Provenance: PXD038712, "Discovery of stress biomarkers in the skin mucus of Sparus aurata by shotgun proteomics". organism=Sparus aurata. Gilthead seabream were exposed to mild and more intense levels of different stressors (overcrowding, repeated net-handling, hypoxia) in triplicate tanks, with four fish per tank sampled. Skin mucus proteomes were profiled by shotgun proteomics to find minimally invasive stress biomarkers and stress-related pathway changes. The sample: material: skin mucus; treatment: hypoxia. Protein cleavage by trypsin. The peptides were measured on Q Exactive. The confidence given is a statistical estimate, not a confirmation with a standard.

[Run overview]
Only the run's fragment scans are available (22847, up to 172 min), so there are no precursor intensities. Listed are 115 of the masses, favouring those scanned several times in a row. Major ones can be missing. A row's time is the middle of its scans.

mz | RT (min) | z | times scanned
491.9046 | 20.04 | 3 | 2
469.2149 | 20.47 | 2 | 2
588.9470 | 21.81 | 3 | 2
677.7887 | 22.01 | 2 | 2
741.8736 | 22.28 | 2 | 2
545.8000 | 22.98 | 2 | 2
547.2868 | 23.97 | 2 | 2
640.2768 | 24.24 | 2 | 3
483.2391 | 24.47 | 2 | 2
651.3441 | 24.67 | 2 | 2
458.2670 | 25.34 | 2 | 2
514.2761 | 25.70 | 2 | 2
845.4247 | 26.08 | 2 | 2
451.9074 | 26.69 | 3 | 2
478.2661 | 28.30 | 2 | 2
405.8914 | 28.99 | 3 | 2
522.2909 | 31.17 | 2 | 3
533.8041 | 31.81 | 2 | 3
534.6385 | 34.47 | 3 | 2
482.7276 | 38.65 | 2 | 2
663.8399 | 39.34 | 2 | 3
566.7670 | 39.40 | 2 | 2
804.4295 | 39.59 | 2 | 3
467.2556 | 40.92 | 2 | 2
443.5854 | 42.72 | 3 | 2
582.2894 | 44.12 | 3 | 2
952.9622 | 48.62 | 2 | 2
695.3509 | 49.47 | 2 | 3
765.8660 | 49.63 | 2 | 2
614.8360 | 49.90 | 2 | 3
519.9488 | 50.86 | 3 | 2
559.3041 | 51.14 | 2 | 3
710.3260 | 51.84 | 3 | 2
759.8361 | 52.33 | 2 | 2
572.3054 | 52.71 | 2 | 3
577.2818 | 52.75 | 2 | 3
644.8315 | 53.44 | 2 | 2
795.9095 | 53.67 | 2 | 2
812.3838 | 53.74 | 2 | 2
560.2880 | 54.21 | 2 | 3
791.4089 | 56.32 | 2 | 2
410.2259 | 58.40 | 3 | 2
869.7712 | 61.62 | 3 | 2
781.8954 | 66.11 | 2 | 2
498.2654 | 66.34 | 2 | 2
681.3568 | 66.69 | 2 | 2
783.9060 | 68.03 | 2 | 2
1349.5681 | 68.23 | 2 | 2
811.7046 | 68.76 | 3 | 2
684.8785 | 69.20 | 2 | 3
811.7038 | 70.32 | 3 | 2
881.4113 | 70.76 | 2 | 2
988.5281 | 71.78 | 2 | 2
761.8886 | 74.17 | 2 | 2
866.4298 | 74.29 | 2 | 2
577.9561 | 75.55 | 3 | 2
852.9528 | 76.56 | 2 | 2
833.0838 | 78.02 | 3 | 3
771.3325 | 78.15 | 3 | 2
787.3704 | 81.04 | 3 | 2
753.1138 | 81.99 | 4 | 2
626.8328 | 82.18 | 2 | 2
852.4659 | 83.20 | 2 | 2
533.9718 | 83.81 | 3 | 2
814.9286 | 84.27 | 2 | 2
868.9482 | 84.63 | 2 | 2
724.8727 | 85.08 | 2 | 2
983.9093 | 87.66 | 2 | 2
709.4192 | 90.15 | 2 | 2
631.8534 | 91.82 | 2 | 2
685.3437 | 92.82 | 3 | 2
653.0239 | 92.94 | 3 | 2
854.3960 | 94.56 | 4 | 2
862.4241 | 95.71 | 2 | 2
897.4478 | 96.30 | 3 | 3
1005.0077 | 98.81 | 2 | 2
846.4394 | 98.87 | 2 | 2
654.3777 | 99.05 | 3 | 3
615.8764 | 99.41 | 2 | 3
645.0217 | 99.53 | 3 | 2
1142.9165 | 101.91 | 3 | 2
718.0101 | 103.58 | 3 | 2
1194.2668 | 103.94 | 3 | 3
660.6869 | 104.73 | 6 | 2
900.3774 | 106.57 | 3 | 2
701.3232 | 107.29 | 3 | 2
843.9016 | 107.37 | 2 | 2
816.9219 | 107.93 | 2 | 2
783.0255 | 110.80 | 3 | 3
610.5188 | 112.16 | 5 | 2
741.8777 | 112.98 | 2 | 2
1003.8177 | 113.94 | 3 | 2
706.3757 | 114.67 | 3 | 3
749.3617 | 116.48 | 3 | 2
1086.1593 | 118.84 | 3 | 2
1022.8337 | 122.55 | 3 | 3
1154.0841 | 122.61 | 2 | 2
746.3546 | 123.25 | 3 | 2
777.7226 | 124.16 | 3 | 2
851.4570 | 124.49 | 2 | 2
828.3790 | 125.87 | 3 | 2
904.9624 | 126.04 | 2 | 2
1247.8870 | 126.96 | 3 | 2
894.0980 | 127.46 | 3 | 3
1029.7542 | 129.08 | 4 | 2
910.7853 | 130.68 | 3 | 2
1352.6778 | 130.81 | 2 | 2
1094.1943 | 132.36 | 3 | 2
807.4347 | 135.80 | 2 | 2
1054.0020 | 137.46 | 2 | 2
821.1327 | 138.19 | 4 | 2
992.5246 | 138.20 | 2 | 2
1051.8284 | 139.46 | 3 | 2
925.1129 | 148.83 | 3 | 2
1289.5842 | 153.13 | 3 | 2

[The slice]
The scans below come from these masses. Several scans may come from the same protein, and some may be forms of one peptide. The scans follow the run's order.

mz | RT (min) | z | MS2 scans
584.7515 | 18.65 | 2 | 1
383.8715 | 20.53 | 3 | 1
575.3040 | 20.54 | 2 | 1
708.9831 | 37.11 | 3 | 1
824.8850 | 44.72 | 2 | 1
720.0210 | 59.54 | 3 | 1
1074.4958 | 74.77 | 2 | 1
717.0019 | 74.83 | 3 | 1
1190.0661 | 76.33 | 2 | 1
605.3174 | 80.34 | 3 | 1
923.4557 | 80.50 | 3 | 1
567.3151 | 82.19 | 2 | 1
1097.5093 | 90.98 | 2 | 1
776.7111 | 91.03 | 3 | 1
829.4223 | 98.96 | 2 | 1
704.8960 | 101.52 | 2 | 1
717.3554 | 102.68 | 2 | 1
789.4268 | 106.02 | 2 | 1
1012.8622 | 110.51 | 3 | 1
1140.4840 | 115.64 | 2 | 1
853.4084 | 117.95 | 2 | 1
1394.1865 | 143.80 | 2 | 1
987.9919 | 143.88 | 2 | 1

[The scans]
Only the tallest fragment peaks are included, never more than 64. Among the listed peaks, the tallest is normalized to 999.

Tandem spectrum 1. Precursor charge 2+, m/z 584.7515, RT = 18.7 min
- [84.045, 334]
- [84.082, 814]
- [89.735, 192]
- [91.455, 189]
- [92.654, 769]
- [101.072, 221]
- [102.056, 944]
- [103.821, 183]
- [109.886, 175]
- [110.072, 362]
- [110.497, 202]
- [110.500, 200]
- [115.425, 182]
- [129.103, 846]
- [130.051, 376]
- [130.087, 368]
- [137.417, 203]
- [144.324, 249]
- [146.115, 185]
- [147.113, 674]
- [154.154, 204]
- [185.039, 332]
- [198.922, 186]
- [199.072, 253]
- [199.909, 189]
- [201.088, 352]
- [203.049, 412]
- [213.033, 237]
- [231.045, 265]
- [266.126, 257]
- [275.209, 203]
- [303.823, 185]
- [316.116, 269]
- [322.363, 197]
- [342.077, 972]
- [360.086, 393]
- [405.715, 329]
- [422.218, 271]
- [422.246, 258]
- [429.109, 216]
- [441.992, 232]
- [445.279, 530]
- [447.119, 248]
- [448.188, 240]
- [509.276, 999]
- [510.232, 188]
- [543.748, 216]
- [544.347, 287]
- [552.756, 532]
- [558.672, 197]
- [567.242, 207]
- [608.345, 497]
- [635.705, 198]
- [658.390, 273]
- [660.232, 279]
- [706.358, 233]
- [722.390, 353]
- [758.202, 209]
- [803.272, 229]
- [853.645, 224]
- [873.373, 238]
Annotation: imm(E-H2O) = 84.045 | imm(K-NH3) = 84.082 | imm(E) = 102.056 | y1-H2O = 129.103 | y1-NH3 = 130.087 | y1 = 147.113 | a2 = 203.049 | b2-H2O = 213.033 | b2 = 231.045 | y2 = 275.209 | b3-H2O = 342.077 | b3 = 360.086 | y3 = 422.246 | b4-H2O = 429.109 | y4-CH4SO = 445.279 | b4 = 447.119 | int NVSM(+15.99) = 448.188 | y4 = 509.276 | y5-CH4SO = 544.347 | p-CH4SO(2+) = 552.756 | y5 = 608.345 | y6-CH4SO = 658.390 | b6 = 660.232 | y6 = 722.390
Possible peptides:
1) C(+39.99)SESNVSM(+15.99)KK (more likely than not, 75%)
Source protein: Mucin-2-like (A0A671WQB2), if the peptide is right

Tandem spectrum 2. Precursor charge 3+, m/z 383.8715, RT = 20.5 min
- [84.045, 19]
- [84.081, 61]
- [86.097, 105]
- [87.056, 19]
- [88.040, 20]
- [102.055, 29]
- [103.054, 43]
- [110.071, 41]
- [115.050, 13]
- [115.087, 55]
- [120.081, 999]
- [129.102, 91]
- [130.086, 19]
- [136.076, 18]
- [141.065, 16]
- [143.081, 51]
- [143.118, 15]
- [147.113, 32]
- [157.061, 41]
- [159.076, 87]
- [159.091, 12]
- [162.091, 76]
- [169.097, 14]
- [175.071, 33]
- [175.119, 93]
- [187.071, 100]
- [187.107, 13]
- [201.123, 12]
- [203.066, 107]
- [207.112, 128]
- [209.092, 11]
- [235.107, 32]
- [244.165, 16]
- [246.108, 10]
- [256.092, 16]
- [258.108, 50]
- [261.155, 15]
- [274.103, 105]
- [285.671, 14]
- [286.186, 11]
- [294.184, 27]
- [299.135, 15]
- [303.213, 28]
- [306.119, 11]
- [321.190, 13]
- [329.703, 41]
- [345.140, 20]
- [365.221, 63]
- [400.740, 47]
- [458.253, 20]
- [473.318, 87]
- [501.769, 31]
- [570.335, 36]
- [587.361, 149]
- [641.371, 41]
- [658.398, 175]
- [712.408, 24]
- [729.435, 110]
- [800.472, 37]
Annotation: imm(K-NH3) = 84.081 | imm(L/I) = 86.097 | imm(N) = 87.056 | imm(D) = 88.040 | int AA-CO = 115.087 | imm(F) = 120.081 | int AA = 143.081 | int DA-CO = 159.076 | int SD-CO = 175.071 | y1 = 175.119 | int DA = 187.071 | int SD = 203.066 | a2 = 207.112 | b2 = 235.107 | int SDA-H2O = 256.092 | int DAA = 258.108 | int SDA = 274.103 | y5-NH3(2+) = 285.671 | y2-NH3 = 286.186 | y5(2+) = 294.184 | y2 = 303.213 | y6-NH3(2+) = 321.190 | y6(2+) = 329.703 | int SDAA = 345.140 | y7(2+) = 365.221 | y8(2+) = 400.740 | y9(2+) = 458.253 | y4 = 473.318 | y10(2+) = 501.769 | y5-NH3 = 570.335 | y5 = 587.361 | y6-NH3 = 641.371 | y6 = 658.398 | y7-NH3 = 712.408 | y7 = 729.435 | y8 = 800.472
Possible peptides:
1) FSDAAANGIKR (almost certain, 99%)
Source protein: Zgc:152830 (zgc:152830, A0A671U9K6)

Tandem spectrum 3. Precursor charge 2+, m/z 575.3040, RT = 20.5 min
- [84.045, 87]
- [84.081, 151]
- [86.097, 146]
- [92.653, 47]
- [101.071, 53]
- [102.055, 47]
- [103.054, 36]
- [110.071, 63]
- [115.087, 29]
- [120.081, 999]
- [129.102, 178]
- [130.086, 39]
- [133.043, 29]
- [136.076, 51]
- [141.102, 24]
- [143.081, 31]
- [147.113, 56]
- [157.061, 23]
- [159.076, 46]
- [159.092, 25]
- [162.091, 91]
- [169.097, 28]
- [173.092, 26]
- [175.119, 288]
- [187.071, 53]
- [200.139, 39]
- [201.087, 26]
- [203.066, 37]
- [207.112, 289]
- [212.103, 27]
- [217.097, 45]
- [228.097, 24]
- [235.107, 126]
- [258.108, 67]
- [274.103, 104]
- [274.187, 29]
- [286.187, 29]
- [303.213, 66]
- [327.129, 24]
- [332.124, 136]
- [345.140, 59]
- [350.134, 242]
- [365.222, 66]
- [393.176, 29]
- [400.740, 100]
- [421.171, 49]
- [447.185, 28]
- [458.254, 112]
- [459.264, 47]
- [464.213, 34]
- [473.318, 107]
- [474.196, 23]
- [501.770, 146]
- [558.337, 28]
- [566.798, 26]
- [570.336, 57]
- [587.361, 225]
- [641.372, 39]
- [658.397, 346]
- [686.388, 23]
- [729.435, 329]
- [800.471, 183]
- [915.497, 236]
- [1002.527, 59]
Same neutral mass as scan 2, at another charge and at about the same time. Shared peaks include scan 2's y5, y6, y7, y7(2+), y8, y8(2+), y9(2+) and y10(2+).
Annotation: imm(K-NH3) = 84.081 | imm(L/I) = 86.097 | int AA-CO = 115.087 | imm(F) = 120.081 | int AA = 143.081 | int DA-CO = 159.076 | y1 = 175.119 | int DA = 187.071 | int SD = 203.066 | a2 = 207.112 | b2-H2O = 217.097 | b2 = 235.107 | int DAA = 258.108 | int SDA = 274.103 | y2-NH3 = 286.187 | y2 = 303.213 | b3-H2O = 332.124 | int SDAA = 345.140 | b3 = 350.134 | y7(2+) = 365.222 | a4 = 393.176 | y8(2+) = 400.740 | b4 = 421.171 | y9(2+) = 458.254 | y4 = 473.318 | b5-H2O = 474.196 | y10(2+) = 501.770 | y5-NH3 = 570.336 | y5 = 587.361 | y6-NH3 = 641.372 | y6 = 658.397 | y7 = 729.435 | y8 = 800.471 | y9 = 915.497 | y10 = 1002.527
Possible peptides:
1) FSDAAANGIKR (almost certain, 99%)
Source protein: Zgc:152830 (zgc:152830, A0A671U9K6)

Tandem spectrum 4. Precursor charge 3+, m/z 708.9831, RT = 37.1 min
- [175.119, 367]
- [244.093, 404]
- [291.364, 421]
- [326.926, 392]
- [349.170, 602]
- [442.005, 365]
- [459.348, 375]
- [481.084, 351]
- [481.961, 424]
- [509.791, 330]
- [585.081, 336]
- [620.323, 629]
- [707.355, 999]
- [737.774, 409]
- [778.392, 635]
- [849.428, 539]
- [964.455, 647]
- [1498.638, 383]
Annotation: int NE = 244.093 | y3 = 349.170 | y6 = 620.323 | y7 = 707.355 | y8 = 778.392 | y9 = 849.428 | y10 = 964.455
Possible peptides:
1) AAVC(+57.02)ADTQTNEDAASGTLSDK (highly likely, 90%)
Source protein: Beta/gamma crystallin 'Greek key' domain-containing protein (A0A671WJC7)

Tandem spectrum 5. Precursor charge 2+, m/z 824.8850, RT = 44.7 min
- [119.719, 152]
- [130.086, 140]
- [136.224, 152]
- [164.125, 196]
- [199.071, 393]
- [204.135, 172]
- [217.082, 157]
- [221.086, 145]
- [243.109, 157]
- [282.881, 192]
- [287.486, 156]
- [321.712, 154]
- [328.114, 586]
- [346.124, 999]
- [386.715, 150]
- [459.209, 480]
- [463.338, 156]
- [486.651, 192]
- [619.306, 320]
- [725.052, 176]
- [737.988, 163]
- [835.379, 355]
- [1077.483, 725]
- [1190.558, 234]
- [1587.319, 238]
Annotation: y1-NH3 = 130.086 | b2-H2O = 199.071 | y2 = 204.135 | b2 = 217.082 | int NQ = 243.109 | b3-H2O = 328.114 | b3 = 346.124 | b4 = 459.209 | y6 = 619.306 | y8 = 835.379 | y10 = 1077.483 | y11 = 1190.558
Possible peptides:
1) DTELINQSESNDVGK (almost certain, 99%)
Source protein: Beta/gamma crystallin 'Greek key' domain-containing protein (A0A671WJC7)

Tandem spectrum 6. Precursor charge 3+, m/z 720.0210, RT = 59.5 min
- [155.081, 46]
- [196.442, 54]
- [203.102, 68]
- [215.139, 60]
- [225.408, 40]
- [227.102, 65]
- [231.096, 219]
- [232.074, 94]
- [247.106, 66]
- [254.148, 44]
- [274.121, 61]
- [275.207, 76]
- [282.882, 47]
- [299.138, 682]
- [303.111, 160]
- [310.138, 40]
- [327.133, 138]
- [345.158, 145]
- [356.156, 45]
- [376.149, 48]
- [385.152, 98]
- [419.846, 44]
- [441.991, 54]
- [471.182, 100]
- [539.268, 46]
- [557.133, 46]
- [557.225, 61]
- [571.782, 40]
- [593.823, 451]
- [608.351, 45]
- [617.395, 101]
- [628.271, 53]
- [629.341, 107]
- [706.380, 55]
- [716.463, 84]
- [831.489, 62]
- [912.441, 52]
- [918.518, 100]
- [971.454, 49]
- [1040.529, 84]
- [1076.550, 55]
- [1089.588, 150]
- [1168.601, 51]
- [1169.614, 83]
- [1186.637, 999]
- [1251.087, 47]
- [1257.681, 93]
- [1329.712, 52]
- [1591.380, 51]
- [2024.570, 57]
Annotation: int PG = 155.081 | int TE-CO = 203.102 | int TE = 231.096 | int C(+57.02)A = 232.074 | int LC(+57.02) = 274.121 | y2 = 275.207 | a2 = 299.138 | int C(+57.02)AA = 303.111 | b2 = 327.133 | int LC(+57.02)A = 345.158 | int PGNS = 356.156 | int PGNSD = 471.182 | b4 = 557.225 | y11(2+) = 593.823 | y5 = 617.395 | y12(2+) = 629.341 | y6 = 716.463 | y7 = 831.489 | y8 = 918.518 | y10 = 1089.588 | y11-NH3 = 1169.614 | y11 = 1186.637 | y12 = 1257.681
Possible peptides:
1) YYTELC(+57.02)AAPGNSDVTQLKK (almost certain, 99%)
Source protein: Phosphoglucomutase 2 (PGM2, A0A671TY70)

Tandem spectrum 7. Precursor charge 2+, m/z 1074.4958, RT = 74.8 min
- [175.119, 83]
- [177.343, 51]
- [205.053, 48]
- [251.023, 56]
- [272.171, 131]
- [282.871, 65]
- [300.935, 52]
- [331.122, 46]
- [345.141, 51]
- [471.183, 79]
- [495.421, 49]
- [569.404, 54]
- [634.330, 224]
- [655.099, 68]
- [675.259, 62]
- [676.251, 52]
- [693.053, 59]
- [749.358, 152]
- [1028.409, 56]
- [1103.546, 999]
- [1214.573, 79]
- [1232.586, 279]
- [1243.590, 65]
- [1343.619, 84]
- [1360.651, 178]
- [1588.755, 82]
Annotation: y1 = 175.119 | y2 = 272.171 | int DSQ = 331.122 | b4 = 345.141 | y5 = 634.330 | b7 = 675.259 | y6 = 749.358 | b10-NH3 = 1028.409 | y10 = 1103.546 | y11-H2O = 1214.573 | y11 = 1232.586 | y12-NH3 = 1343.619 | y12 = 1360.651 | y14 = 1588.755
Possible peptides:
1) AASDSQDLQEPSAVDFTNPR (almost certain, 99%)
Source protein: Interleukin 16 (IL16, A0A671TQB0)

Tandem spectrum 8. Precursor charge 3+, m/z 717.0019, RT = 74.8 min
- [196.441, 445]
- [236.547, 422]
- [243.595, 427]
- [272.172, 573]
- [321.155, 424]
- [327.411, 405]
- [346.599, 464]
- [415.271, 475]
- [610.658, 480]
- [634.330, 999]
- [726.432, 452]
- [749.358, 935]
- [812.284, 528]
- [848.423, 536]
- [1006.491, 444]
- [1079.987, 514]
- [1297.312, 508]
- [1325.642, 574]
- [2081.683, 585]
Annotation: y2 = 272.172 | y5 = 634.330 | y6 = 749.358 | y7 = 848.423 | y9 = 1006.491
Possible peptides:
1) AASDSQDLQEPSAVDFTNPR as its M+1 isotope (highly likely, 90%)
Source protein: Interleukin 16 (IL16, A0A671TQB0)

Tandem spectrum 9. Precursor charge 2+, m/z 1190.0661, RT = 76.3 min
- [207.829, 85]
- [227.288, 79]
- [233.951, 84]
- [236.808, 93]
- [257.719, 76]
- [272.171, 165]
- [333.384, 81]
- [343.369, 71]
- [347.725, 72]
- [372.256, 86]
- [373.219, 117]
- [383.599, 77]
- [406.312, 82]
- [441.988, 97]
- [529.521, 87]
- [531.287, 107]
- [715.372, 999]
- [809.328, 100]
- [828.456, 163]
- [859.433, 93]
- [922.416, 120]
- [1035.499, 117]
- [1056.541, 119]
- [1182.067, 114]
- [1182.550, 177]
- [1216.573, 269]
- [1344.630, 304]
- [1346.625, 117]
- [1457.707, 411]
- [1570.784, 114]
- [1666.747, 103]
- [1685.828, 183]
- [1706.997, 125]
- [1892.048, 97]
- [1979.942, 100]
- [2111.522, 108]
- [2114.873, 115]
Annotation: y2 = 272.171 | y3 = 373.219 | y5 = 531.287 | y7 = 715.372 | b7 = 809.328 | y8 = 828.456 | b8 = 922.416 | b9 = 1035.499 | y10 = 1056.541 | y11 = 1216.573 | y12 = 1344.630 | y13 = 1457.707 | y15 = 1685.828
Possible peptides:
1) GKSEYEDILQC(+57.02)NNLPSSATPR (almost certain, 99%)
Source protein: Zgc:152830 (zgc:152830, A0A671U9K6)

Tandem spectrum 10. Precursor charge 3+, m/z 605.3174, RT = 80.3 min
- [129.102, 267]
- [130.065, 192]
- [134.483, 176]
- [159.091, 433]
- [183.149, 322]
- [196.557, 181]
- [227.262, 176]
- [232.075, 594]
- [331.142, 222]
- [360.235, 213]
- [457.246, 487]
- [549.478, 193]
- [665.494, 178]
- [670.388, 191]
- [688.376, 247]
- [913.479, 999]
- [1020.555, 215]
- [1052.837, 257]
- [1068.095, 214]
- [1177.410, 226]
Annotation: imm(W) = 159.091 | b2 = 232.075 | b3 = 331.142 | y3 = 360.235 | y8(2+) = 457.246 | y6 = 688.376 | y8 = 913.479
Possible peptides:
1) AC(+57.02)VLGLWTPQQAEGKR (highly likely, 90%)
Source protein: Zgc:152830 (zgc:152830, A0A671U9K6)

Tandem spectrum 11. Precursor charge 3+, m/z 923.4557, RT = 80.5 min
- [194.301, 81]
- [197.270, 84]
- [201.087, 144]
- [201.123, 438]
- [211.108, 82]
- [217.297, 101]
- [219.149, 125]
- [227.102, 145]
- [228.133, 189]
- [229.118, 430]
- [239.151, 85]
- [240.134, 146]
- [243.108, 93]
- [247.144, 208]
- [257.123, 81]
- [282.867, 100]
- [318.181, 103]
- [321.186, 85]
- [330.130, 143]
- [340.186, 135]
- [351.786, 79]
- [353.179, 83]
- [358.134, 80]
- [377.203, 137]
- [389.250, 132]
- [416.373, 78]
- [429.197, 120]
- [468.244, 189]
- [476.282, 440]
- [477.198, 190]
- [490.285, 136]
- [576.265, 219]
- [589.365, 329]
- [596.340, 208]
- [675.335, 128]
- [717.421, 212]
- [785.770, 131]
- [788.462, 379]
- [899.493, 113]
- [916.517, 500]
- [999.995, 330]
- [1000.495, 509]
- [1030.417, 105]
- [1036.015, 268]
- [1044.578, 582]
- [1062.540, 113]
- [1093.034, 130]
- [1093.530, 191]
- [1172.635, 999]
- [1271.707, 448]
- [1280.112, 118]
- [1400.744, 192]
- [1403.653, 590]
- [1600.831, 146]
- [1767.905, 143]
Annotation: a2 = 201.123 | b2-H2O = 211.108 | b2 = 229.118 | int PEL = 340.186 | int NQD = 358.134 | y3 = 377.203 | int PELQ = 468.244 | y4 = 490.285 | int PELQK = 596.340 | y17(2+) = 999.995 | y17(2+) 13C = 1000.495 | y9 = 1062.540 | y19(2+) = 1093.034 | y19(2+) 13C = 1093.530 | y12 = 1403.653
Possible peptides:
1) EVLNQDAPELQKPDEESVQELTEK (highly likely, 90%)
Source protein: SNW domain-containing protein 1 (SNW1, A0A671VEW2)
Another precursor seems to contribute: VFAEEVQQQAQLSTIR (2+), giving b2 = 247.144 | b3 = 318.181 | y3 = 389.250 | y4 = 476.282 | b5 = 576.265 | y5 = 589.365 | b6 = 675.335 | y6 = 717.421 | y7 = 788.462 | y8 = 916.517 | y9 = 1044.578 | y10 = 1172.635 | y11 = 1271.707 | y12 = 1400.744 | y14 = 1600.831

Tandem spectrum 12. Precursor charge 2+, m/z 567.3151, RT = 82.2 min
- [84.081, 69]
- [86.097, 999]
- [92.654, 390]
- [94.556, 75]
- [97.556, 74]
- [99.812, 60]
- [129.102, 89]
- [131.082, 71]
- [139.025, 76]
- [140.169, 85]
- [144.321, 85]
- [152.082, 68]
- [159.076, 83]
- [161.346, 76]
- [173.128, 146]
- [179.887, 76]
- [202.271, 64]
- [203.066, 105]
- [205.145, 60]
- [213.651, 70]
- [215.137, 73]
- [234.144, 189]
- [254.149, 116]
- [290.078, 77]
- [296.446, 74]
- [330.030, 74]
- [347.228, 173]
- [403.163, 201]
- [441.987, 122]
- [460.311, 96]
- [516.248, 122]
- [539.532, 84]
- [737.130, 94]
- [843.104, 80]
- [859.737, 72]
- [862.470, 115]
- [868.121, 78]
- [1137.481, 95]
Annotation: imm(K-NH3) = 84.081 | imm(L/I) = 86.097 | y1-H2O = 129.102 | a2 = 131.082 | b2 = 159.076 | y2 = 234.144 | b3-H2O = 254.149 | y3 = 347.228 | int IC(+57.02)E = 403.163 | y4 = 460.311 | int IC(+57.02)EI = 516.248 | y7 = 862.470
Possible peptides:
1) ASIC(+57.02)EILISK (almost certain, 99%)
Source protein: Mucin-2-like (A0A671WQB2)

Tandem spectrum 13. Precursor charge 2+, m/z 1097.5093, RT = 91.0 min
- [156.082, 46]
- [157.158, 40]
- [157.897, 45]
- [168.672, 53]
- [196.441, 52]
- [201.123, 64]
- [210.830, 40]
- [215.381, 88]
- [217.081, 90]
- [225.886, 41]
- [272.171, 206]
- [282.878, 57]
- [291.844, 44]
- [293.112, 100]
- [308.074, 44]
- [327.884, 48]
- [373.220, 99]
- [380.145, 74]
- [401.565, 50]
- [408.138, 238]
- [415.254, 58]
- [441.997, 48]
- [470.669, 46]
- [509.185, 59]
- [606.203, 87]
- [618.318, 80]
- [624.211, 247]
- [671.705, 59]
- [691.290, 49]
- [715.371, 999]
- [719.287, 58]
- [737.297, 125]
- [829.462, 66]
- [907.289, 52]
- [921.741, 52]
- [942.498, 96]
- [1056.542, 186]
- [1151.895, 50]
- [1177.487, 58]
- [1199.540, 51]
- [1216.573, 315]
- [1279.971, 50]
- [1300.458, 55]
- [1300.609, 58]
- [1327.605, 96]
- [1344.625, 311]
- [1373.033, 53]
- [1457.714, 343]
Against scan 9, the neutral mass is about 185.11 Da lighter. The peaks in common include scan 9's y2, y3, y7, y10, y11, y12 and y13. Moved by the same mass: that scan's b7 to 624.211 (b5 here), b8 to 737.297 (b6 here).
Annotation: b2 = 217.081 | y2 = 272.171 | int EY = 293.112 | y3 = 373.220 | b3 = 380.145 | int YED = 408.138 | b4 = 509.185 | b5-H2O = 606.203 | y6 = 618.318 | b5 = 624.211 | y7 = 715.371 | b6-H2O = 719.287 | b6 = 737.297 | y9 = 942.498 | y10 = 1056.542 | y11-NH3 = 1199.540 | y11 = 1216.573 | y12-NH3 = 1327.605 | y12 = 1344.625 | y13 = 1457.714
Possible peptides:
1) SEYEDILQC(+57.02)NNLPSSATPR (almost certain, 99%)
Source protein: Zgc:152830 (zgc:152830, A0A671U9K6)

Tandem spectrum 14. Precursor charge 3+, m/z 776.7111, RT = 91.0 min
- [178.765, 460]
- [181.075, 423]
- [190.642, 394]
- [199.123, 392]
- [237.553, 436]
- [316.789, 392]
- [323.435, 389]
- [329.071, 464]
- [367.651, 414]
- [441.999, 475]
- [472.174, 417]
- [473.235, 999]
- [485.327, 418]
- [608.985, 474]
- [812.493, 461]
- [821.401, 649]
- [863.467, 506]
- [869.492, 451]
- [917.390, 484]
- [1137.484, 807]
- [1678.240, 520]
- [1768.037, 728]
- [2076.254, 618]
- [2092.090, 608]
Annotation: y4 = 473.235 | y8 = 917.390 | y10 = 1137.484
Possible peptides:
1) FSISAVRDLTTGYDSNQPDNK (about even, 60%)
Source protein: Phosphoglucomutase 2 (PGM2, A0A671TY70), if the peptide is right

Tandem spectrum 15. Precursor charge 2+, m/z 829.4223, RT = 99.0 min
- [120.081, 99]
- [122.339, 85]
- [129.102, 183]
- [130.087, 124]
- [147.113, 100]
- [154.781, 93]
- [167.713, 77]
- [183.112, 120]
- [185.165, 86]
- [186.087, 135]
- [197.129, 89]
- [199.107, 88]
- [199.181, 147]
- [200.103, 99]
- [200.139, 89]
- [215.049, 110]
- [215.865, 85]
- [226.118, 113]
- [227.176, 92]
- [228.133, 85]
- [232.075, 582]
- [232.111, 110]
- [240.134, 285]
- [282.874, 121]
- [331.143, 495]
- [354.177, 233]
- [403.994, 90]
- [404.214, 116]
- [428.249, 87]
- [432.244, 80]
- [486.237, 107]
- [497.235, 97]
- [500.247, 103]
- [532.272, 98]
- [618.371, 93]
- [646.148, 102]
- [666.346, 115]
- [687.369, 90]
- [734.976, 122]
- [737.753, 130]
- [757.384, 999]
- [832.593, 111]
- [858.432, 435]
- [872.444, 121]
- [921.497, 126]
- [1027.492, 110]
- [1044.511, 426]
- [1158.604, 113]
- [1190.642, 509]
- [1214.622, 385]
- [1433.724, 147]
Relative to scan 10, the neutral mass is about 156.10 Da lighter. Shared peaks include scan 10's b2 and b3. Shifted by that mass: that scan's y6 to 532.272 (y5 here), y8 to 757.384 (y7 here).
Annotation: y1-H2O = 129.102 | y1-NH3 = 130.087 | y1 = 147.113 | int TP = 199.107 | int QA = 200.103 | int PQ = 226.118 | b2 = 232.075 | b3 = 331.143 | int PQQ = 354.177 | y4 = 404.214 | y5 = 532.272 | y7 = 757.384 | y8 = 858.432 | y9-NH3 = 1027.492 | y9 = 1044.511 | y11 = 1214.622
Possible peptides:
1) AC(+57.02)VLGLWTPQQAEGK (almost certain, 99%)
Source protein: Zgc:152830 (zgc:152830, A0A671U9K6)

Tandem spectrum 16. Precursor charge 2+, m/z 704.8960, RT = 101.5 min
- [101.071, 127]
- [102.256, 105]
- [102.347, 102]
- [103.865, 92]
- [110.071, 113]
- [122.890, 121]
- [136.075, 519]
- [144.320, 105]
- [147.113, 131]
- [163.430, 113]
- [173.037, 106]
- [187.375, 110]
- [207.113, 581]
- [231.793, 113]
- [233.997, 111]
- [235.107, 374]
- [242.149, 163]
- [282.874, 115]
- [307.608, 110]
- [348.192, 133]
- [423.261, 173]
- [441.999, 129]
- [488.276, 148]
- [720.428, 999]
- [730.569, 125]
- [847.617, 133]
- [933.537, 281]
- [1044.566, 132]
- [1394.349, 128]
Annotation: imm(Q) = 101.071 | imm(Y) = 136.075 | y1 = 147.113 | a2 = 207.113 | b2 = 235.107 | int LQ = 242.149 | b3 = 348.192 | y3 = 423.261 | y6 = 720.428 | y8 = 933.537 | y9-NH3 = 1044.566
Possible peptides:
1) AYLQNVPLSYLK (almost certain, 99%)
Source protein: NADH dehydrogenase [ubiquinone] 1 alpha subcomplex subunit 10, mitochondrial (NDUFA10, A0A671Z3N4)

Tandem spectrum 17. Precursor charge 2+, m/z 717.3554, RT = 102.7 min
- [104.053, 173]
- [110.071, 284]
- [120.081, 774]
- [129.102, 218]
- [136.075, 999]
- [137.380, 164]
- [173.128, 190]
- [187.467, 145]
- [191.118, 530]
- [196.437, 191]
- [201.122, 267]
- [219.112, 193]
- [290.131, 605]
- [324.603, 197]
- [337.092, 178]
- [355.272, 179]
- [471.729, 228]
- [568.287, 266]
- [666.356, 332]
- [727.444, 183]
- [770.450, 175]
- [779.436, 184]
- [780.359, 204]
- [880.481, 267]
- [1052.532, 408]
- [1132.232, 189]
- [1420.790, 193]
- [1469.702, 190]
Annotation: imm(F) = 120.081 | imm(Y) = 136.075 | int VT-CO = 173.128 | a2 = 191.118 | int VT = 201.122 | b2 = 219.112 | y6 = 666.356 | y7 = 779.436 | y8 = 880.481 | y10 = 1052.532
Possible peptides:
1) AFYGDTLVTGFSR (highly likely, 90%)
Source protein: Methylcrotonoyl-CoA carboxylase beta chain, mitochondrial (MCCC2, A0A671XJV2)

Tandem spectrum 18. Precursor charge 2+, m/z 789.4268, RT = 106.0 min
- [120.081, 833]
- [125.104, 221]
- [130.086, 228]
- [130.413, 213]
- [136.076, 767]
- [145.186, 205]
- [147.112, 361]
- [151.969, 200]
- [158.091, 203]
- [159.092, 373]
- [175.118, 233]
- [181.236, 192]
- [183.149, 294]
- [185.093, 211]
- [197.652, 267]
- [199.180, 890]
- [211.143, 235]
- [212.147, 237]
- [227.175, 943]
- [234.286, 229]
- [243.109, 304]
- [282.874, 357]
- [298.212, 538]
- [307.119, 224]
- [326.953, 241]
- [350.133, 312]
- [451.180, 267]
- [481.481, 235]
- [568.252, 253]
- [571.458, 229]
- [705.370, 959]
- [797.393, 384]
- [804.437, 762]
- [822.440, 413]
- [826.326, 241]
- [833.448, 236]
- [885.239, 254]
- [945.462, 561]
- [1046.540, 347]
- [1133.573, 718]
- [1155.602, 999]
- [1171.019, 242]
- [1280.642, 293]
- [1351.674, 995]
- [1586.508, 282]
Annotation: imm(F) = 120.081 | y1-NH3 = 158.091 | y1 = 175.118 | a2 = 199.180 | b2 = 227.175 | int NQ = 243.109 | b3 = 298.212 | y6 = 705.370 | y7 = 804.437 | y9 = 1046.540 | y10 = 1133.573 | y11 = 1280.642 | y12 = 1351.674
Possible peptides:
1) IIAFSNQVSQALMR (almost certain, 99%)
Source protein: Interleukin 16 (IL16, A0A671TQB0)

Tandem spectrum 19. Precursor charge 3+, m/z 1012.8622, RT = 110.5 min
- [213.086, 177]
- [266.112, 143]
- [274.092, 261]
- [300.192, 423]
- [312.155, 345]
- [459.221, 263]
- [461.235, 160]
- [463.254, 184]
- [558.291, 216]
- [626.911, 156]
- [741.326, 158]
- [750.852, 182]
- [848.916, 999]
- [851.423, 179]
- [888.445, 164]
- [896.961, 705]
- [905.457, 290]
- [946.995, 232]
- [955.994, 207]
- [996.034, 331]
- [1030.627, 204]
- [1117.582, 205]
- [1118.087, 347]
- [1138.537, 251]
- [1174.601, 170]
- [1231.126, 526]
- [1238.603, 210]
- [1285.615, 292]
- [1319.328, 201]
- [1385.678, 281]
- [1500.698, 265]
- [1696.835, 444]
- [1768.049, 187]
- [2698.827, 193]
Annotation: b3 = 300.192 | b4 = 463.254 | y16-NH3(2+) = 888.445 | y16(2+) = 896.961 | y18(2+) = 996.034 | y9 = 1030.627 | y22(2+) = 1231.126
Possible peptides:
1) SLVYINNNQVVPAYSNDDLRITTTGIR (about even, 60%)
Source protein: Mucin-2-like (A0A671WQB2), if the peptide is right

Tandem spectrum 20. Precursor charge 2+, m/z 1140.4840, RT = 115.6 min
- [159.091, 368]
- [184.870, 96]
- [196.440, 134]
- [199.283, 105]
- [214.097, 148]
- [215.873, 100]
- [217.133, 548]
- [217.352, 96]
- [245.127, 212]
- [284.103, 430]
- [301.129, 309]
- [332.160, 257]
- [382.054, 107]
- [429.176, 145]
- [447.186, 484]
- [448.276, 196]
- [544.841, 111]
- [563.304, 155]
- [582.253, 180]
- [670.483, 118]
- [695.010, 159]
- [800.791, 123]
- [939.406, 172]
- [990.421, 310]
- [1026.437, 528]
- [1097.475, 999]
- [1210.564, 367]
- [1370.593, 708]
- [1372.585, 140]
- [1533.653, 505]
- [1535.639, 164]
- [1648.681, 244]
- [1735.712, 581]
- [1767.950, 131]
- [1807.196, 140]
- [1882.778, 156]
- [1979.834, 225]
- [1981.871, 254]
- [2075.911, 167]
Annotation: imm(W) = 159.091 | int PF-CO = 217.133 | int PF = 245.127 | b2-NH3 = 284.103 | b2 = 301.129 | int PFS = 332.160 | int PFSD = 447.186 | y4 = 448.276 | y5 = 563.304 | y8 = 939.406 | y17(2+) = 990.421 | y9 = 1026.437 | y10 = 1097.475 | y11 = 1210.564 | y12 = 1370.593 | y13 = 1533.653 | y14 = 1648.681 | y15 = 1735.712 | y16 = 1882.778 | y17 = 1979.834
Possible peptides:
1) WNPFSDYC(+57.02)IASC(+57.02)SEDTTVK (almost certain, 99%)
Source protein: Coronin (CORO2A, A0A671WN44)

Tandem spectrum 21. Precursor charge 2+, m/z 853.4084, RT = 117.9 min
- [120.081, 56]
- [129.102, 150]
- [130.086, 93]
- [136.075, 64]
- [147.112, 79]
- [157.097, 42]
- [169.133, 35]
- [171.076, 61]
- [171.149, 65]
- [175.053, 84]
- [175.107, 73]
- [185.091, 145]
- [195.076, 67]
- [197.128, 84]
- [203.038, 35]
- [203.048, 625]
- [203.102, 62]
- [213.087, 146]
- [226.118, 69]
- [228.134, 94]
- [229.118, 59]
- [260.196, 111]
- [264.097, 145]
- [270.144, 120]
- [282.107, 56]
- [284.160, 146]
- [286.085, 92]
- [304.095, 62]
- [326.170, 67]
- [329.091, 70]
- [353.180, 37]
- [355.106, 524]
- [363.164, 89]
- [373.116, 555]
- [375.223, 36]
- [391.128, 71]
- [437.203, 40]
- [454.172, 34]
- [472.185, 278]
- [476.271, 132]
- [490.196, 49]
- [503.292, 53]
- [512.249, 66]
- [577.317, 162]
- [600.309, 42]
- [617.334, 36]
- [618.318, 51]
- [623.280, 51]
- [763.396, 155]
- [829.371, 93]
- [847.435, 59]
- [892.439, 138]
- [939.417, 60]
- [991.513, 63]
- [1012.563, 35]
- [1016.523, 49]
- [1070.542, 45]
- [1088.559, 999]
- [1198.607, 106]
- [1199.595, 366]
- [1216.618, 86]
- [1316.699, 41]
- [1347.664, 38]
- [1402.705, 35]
Annotation: y1-H2O = 129.102 | y1-NH3 = 130.086 | y1 = 147.112 | int PV-CO = 169.133 | a1 = 175.053 | int TT-CO = 175.107 | int TT-H2O = 185.091 | int PV = 197.128 | b1 = 203.048 | int TT = 203.102 | int QP = 226.118 | int VQ = 228.134 | int VE = 229.118 | y2 = 260.196 | b2-H2O = 286.085 | b2 = 304.095 | int PVE = 326.170 | b3-H2O = 373.116 | y3 = 375.223 | b3 = 391.128 | b4-H2O = 472.185 | y4 = 476.271 | b4 = 490.196 | int PVEW = 512.249 | y5 = 577.317 | y6 = 763.396 | y7 = 892.439 | y8 = 991.513 | y9-H2O = 1070.542 | y9 = 1088.559 | y10-H2O = 1198.607 | y10-NH3 = 1199.595 | y10 = 1216.618 | y12 = 1402.705
Possible peptides:
1) (+42.01)-C(+57.02)TSVQPVEWTTDLK (almost certain, 99%)
Source protein: Zgc:152830 (zgc:152830, A0A671U9K6)

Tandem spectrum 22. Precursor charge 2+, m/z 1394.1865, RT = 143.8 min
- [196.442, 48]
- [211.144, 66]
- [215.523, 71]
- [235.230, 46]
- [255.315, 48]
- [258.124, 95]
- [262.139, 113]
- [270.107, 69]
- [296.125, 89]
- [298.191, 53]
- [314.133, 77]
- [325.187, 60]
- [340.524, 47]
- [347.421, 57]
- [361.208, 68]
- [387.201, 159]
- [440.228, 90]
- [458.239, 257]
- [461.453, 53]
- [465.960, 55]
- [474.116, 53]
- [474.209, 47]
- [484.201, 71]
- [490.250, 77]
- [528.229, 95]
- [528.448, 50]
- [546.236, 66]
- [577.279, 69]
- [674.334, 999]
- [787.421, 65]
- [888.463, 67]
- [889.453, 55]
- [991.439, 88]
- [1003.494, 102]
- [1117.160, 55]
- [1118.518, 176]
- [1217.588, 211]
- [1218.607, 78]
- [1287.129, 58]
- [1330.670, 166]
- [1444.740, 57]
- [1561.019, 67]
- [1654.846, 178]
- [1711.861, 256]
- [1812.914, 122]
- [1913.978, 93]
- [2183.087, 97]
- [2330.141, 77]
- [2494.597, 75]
Annotation: int LP = 211.144 | int WA = 258.124 | y2 = 262.139 | int GPD = 270.107 | int PDT-H2O = 296.125 | int PDT = 314.133 | int PNI = 325.187 | y3 = 361.208 | b3 = 387.201 | b4-H2O = 440.228 | b4 = 458.239 | y4 = 490.250 | int PSEVD = 528.229 | y5 = 577.279 | y6 = 674.334 | y7 = 787.421 | y8 = 888.463 | y9 = 1003.494 | y10 = 1118.518 | y11 = 1217.588 | y12 = 1330.670 | y15 = 1654.846 | y16 = 1711.861 | y17 = 1812.914 | y18 = 1913.978 | y21 = 2183.087 | y22 = 2330.141
Possible peptides:
1) SIWAFGPDTTGPNILVDDTLPSEVDK (almost certain, 99%)
Source protein: 116 kDa U5 small nuclear ribonucleoprotein component (EFTUD2, A0A671W2B2)

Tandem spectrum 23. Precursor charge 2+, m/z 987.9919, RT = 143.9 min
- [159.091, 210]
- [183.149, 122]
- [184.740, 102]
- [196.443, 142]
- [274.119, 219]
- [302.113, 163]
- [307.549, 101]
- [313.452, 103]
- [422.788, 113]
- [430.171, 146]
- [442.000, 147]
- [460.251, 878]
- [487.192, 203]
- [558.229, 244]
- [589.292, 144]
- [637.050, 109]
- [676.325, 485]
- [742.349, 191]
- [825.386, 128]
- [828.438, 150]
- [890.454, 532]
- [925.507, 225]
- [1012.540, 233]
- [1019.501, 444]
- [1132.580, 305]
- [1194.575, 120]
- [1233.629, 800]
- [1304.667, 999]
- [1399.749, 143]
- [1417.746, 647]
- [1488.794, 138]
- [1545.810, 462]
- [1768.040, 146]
Annotation: imm(W) = 159.091 | a2 = 274.119 | b2 = 302.113 | b3 = 430.171 | y4 = 460.251 | b4 = 487.192 | b5 = 558.229 | y5 = 589.292 | y6 = 676.325 | b7 = 742.349 | b8-H2O = 825.386 | y16-H2O(2+) = 828.438 | y8 = 890.454 | y9 = 1019.501 | y10 = 1132.580 | y11 = 1233.629 | y12 = 1304.667 | y13-H2O = 1399.749 | y13 = 1417.746 | y14 = 1488.794 | y15 = 1545.810
Possible peptides:
1) DWQGALATLETISEPTSR (almost certain, 99%)
Source protein: NADPH oxidase activator 1 (A0A671WS66)

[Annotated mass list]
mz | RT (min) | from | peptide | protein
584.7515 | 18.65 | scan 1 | C(+39.99)SESNVSM(+15.99)KK (uncertain) | Mucin-2-like (A0A671WQB2), if the peptide is right
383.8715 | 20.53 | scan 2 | FSDAAANGIKR | Zgc:152830 (A0A671U9K6)
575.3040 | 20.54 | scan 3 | FSDAAANGIKR | Zgc:152830 (A0A671U9K6)
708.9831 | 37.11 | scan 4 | AAVC(+57.02)ADTQTNEDAASGTLSDK | Beta/gamma crystallin 'Greek key' domain-containing protein (A0A671WJC7)
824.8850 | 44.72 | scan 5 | DTELINQSESNDVGK | Beta/gamma crystallin 'Greek key' domain-containing protein (A0A671WJC7)
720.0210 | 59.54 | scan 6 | YYTELC(+57.02)AAPGNSDVTQLKK | PGM2
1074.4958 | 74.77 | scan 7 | AASDSQDLQEPSAVDFTNPR | IL16
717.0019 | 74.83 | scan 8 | AASDSQDLQEPSAVDFTNPR as its M+1 isotope | IL16
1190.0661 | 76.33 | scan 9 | GKSEYEDILQC(+57.02)NNLPSSATPR | Zgc:152830 (A0A671U9K6)
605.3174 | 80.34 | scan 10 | AC(+57.02)VLGLWTPQQAEGKR | Zgc:152830 (A0A671U9K6)
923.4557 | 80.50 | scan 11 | EVLNQDAPELQKPDEESVQELTEK | SNW1
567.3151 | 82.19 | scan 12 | ASIC(+57.02)EILISK | Mucin-2-like (A0A671WQB2)
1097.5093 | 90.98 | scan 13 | SEYEDILQC(+57.02)NNLPSSATPR | Zgc:152830 (A0A671U9K6)
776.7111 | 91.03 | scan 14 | FSISAVRDLTTGYDSNQPDNK (uncertain) | PGM2, if the peptide is right
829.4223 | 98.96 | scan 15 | AC(+57.02)VLGLWTPQQAEGK | Zgc:152830 (A0A671U9K6)
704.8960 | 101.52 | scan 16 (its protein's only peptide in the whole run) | AYLQNVPLSYLK | NDUFA10 (rests on one peptide)
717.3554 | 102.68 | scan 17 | AFYGDTLVTGFSR | MCCC2
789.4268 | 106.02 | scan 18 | IIAFSNQVSQALMR | IL16
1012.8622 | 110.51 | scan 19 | SLVYINNNQVVPAYSNDDLRITTTGIR (uncertain) | Mucin-2-like (A0A671WQB2), if the peptide is right
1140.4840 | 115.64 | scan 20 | WNPFSDYC(+57.02)IASC(+57.02)SEDTTVK | CORO2A
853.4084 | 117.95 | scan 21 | (+42.01)-C(+57.02)TSVQPVEWTTDLK | Zgc:152830 (A0A671U9K6)
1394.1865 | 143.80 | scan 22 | SIWAFGPDTTGPNILVDDTLPSEVDK | EFTUD2
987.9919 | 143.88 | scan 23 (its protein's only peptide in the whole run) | DWQGALATLETISEPTSR | NADPH oxidase activator 1 (A0A671WS66) (rests on one peptide)

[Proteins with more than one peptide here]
- Scans 2, 3, 9, 10, 13, 15 and 21: 6 peptides of Zgc:152830 (zgc:152830, A0A671U9K6). These scans cover residues 2-15, 88-98, 150-165 and 435-455 of its 517 residues.
- Scans 4 and 5: 2 peptides of Beta/gamma crystallin 'Greek key' domain-containing protein (A0A671WJC7). These scans cover residues 313-327 and 434-454 of its 1578 residues.
- Scans 7, 8 and 18: 2 peptides of Interleukin 16 (IL16, A0A671TQB0). These scans cover residues 1269-1282 and 1291-1310 of its 1590 residues.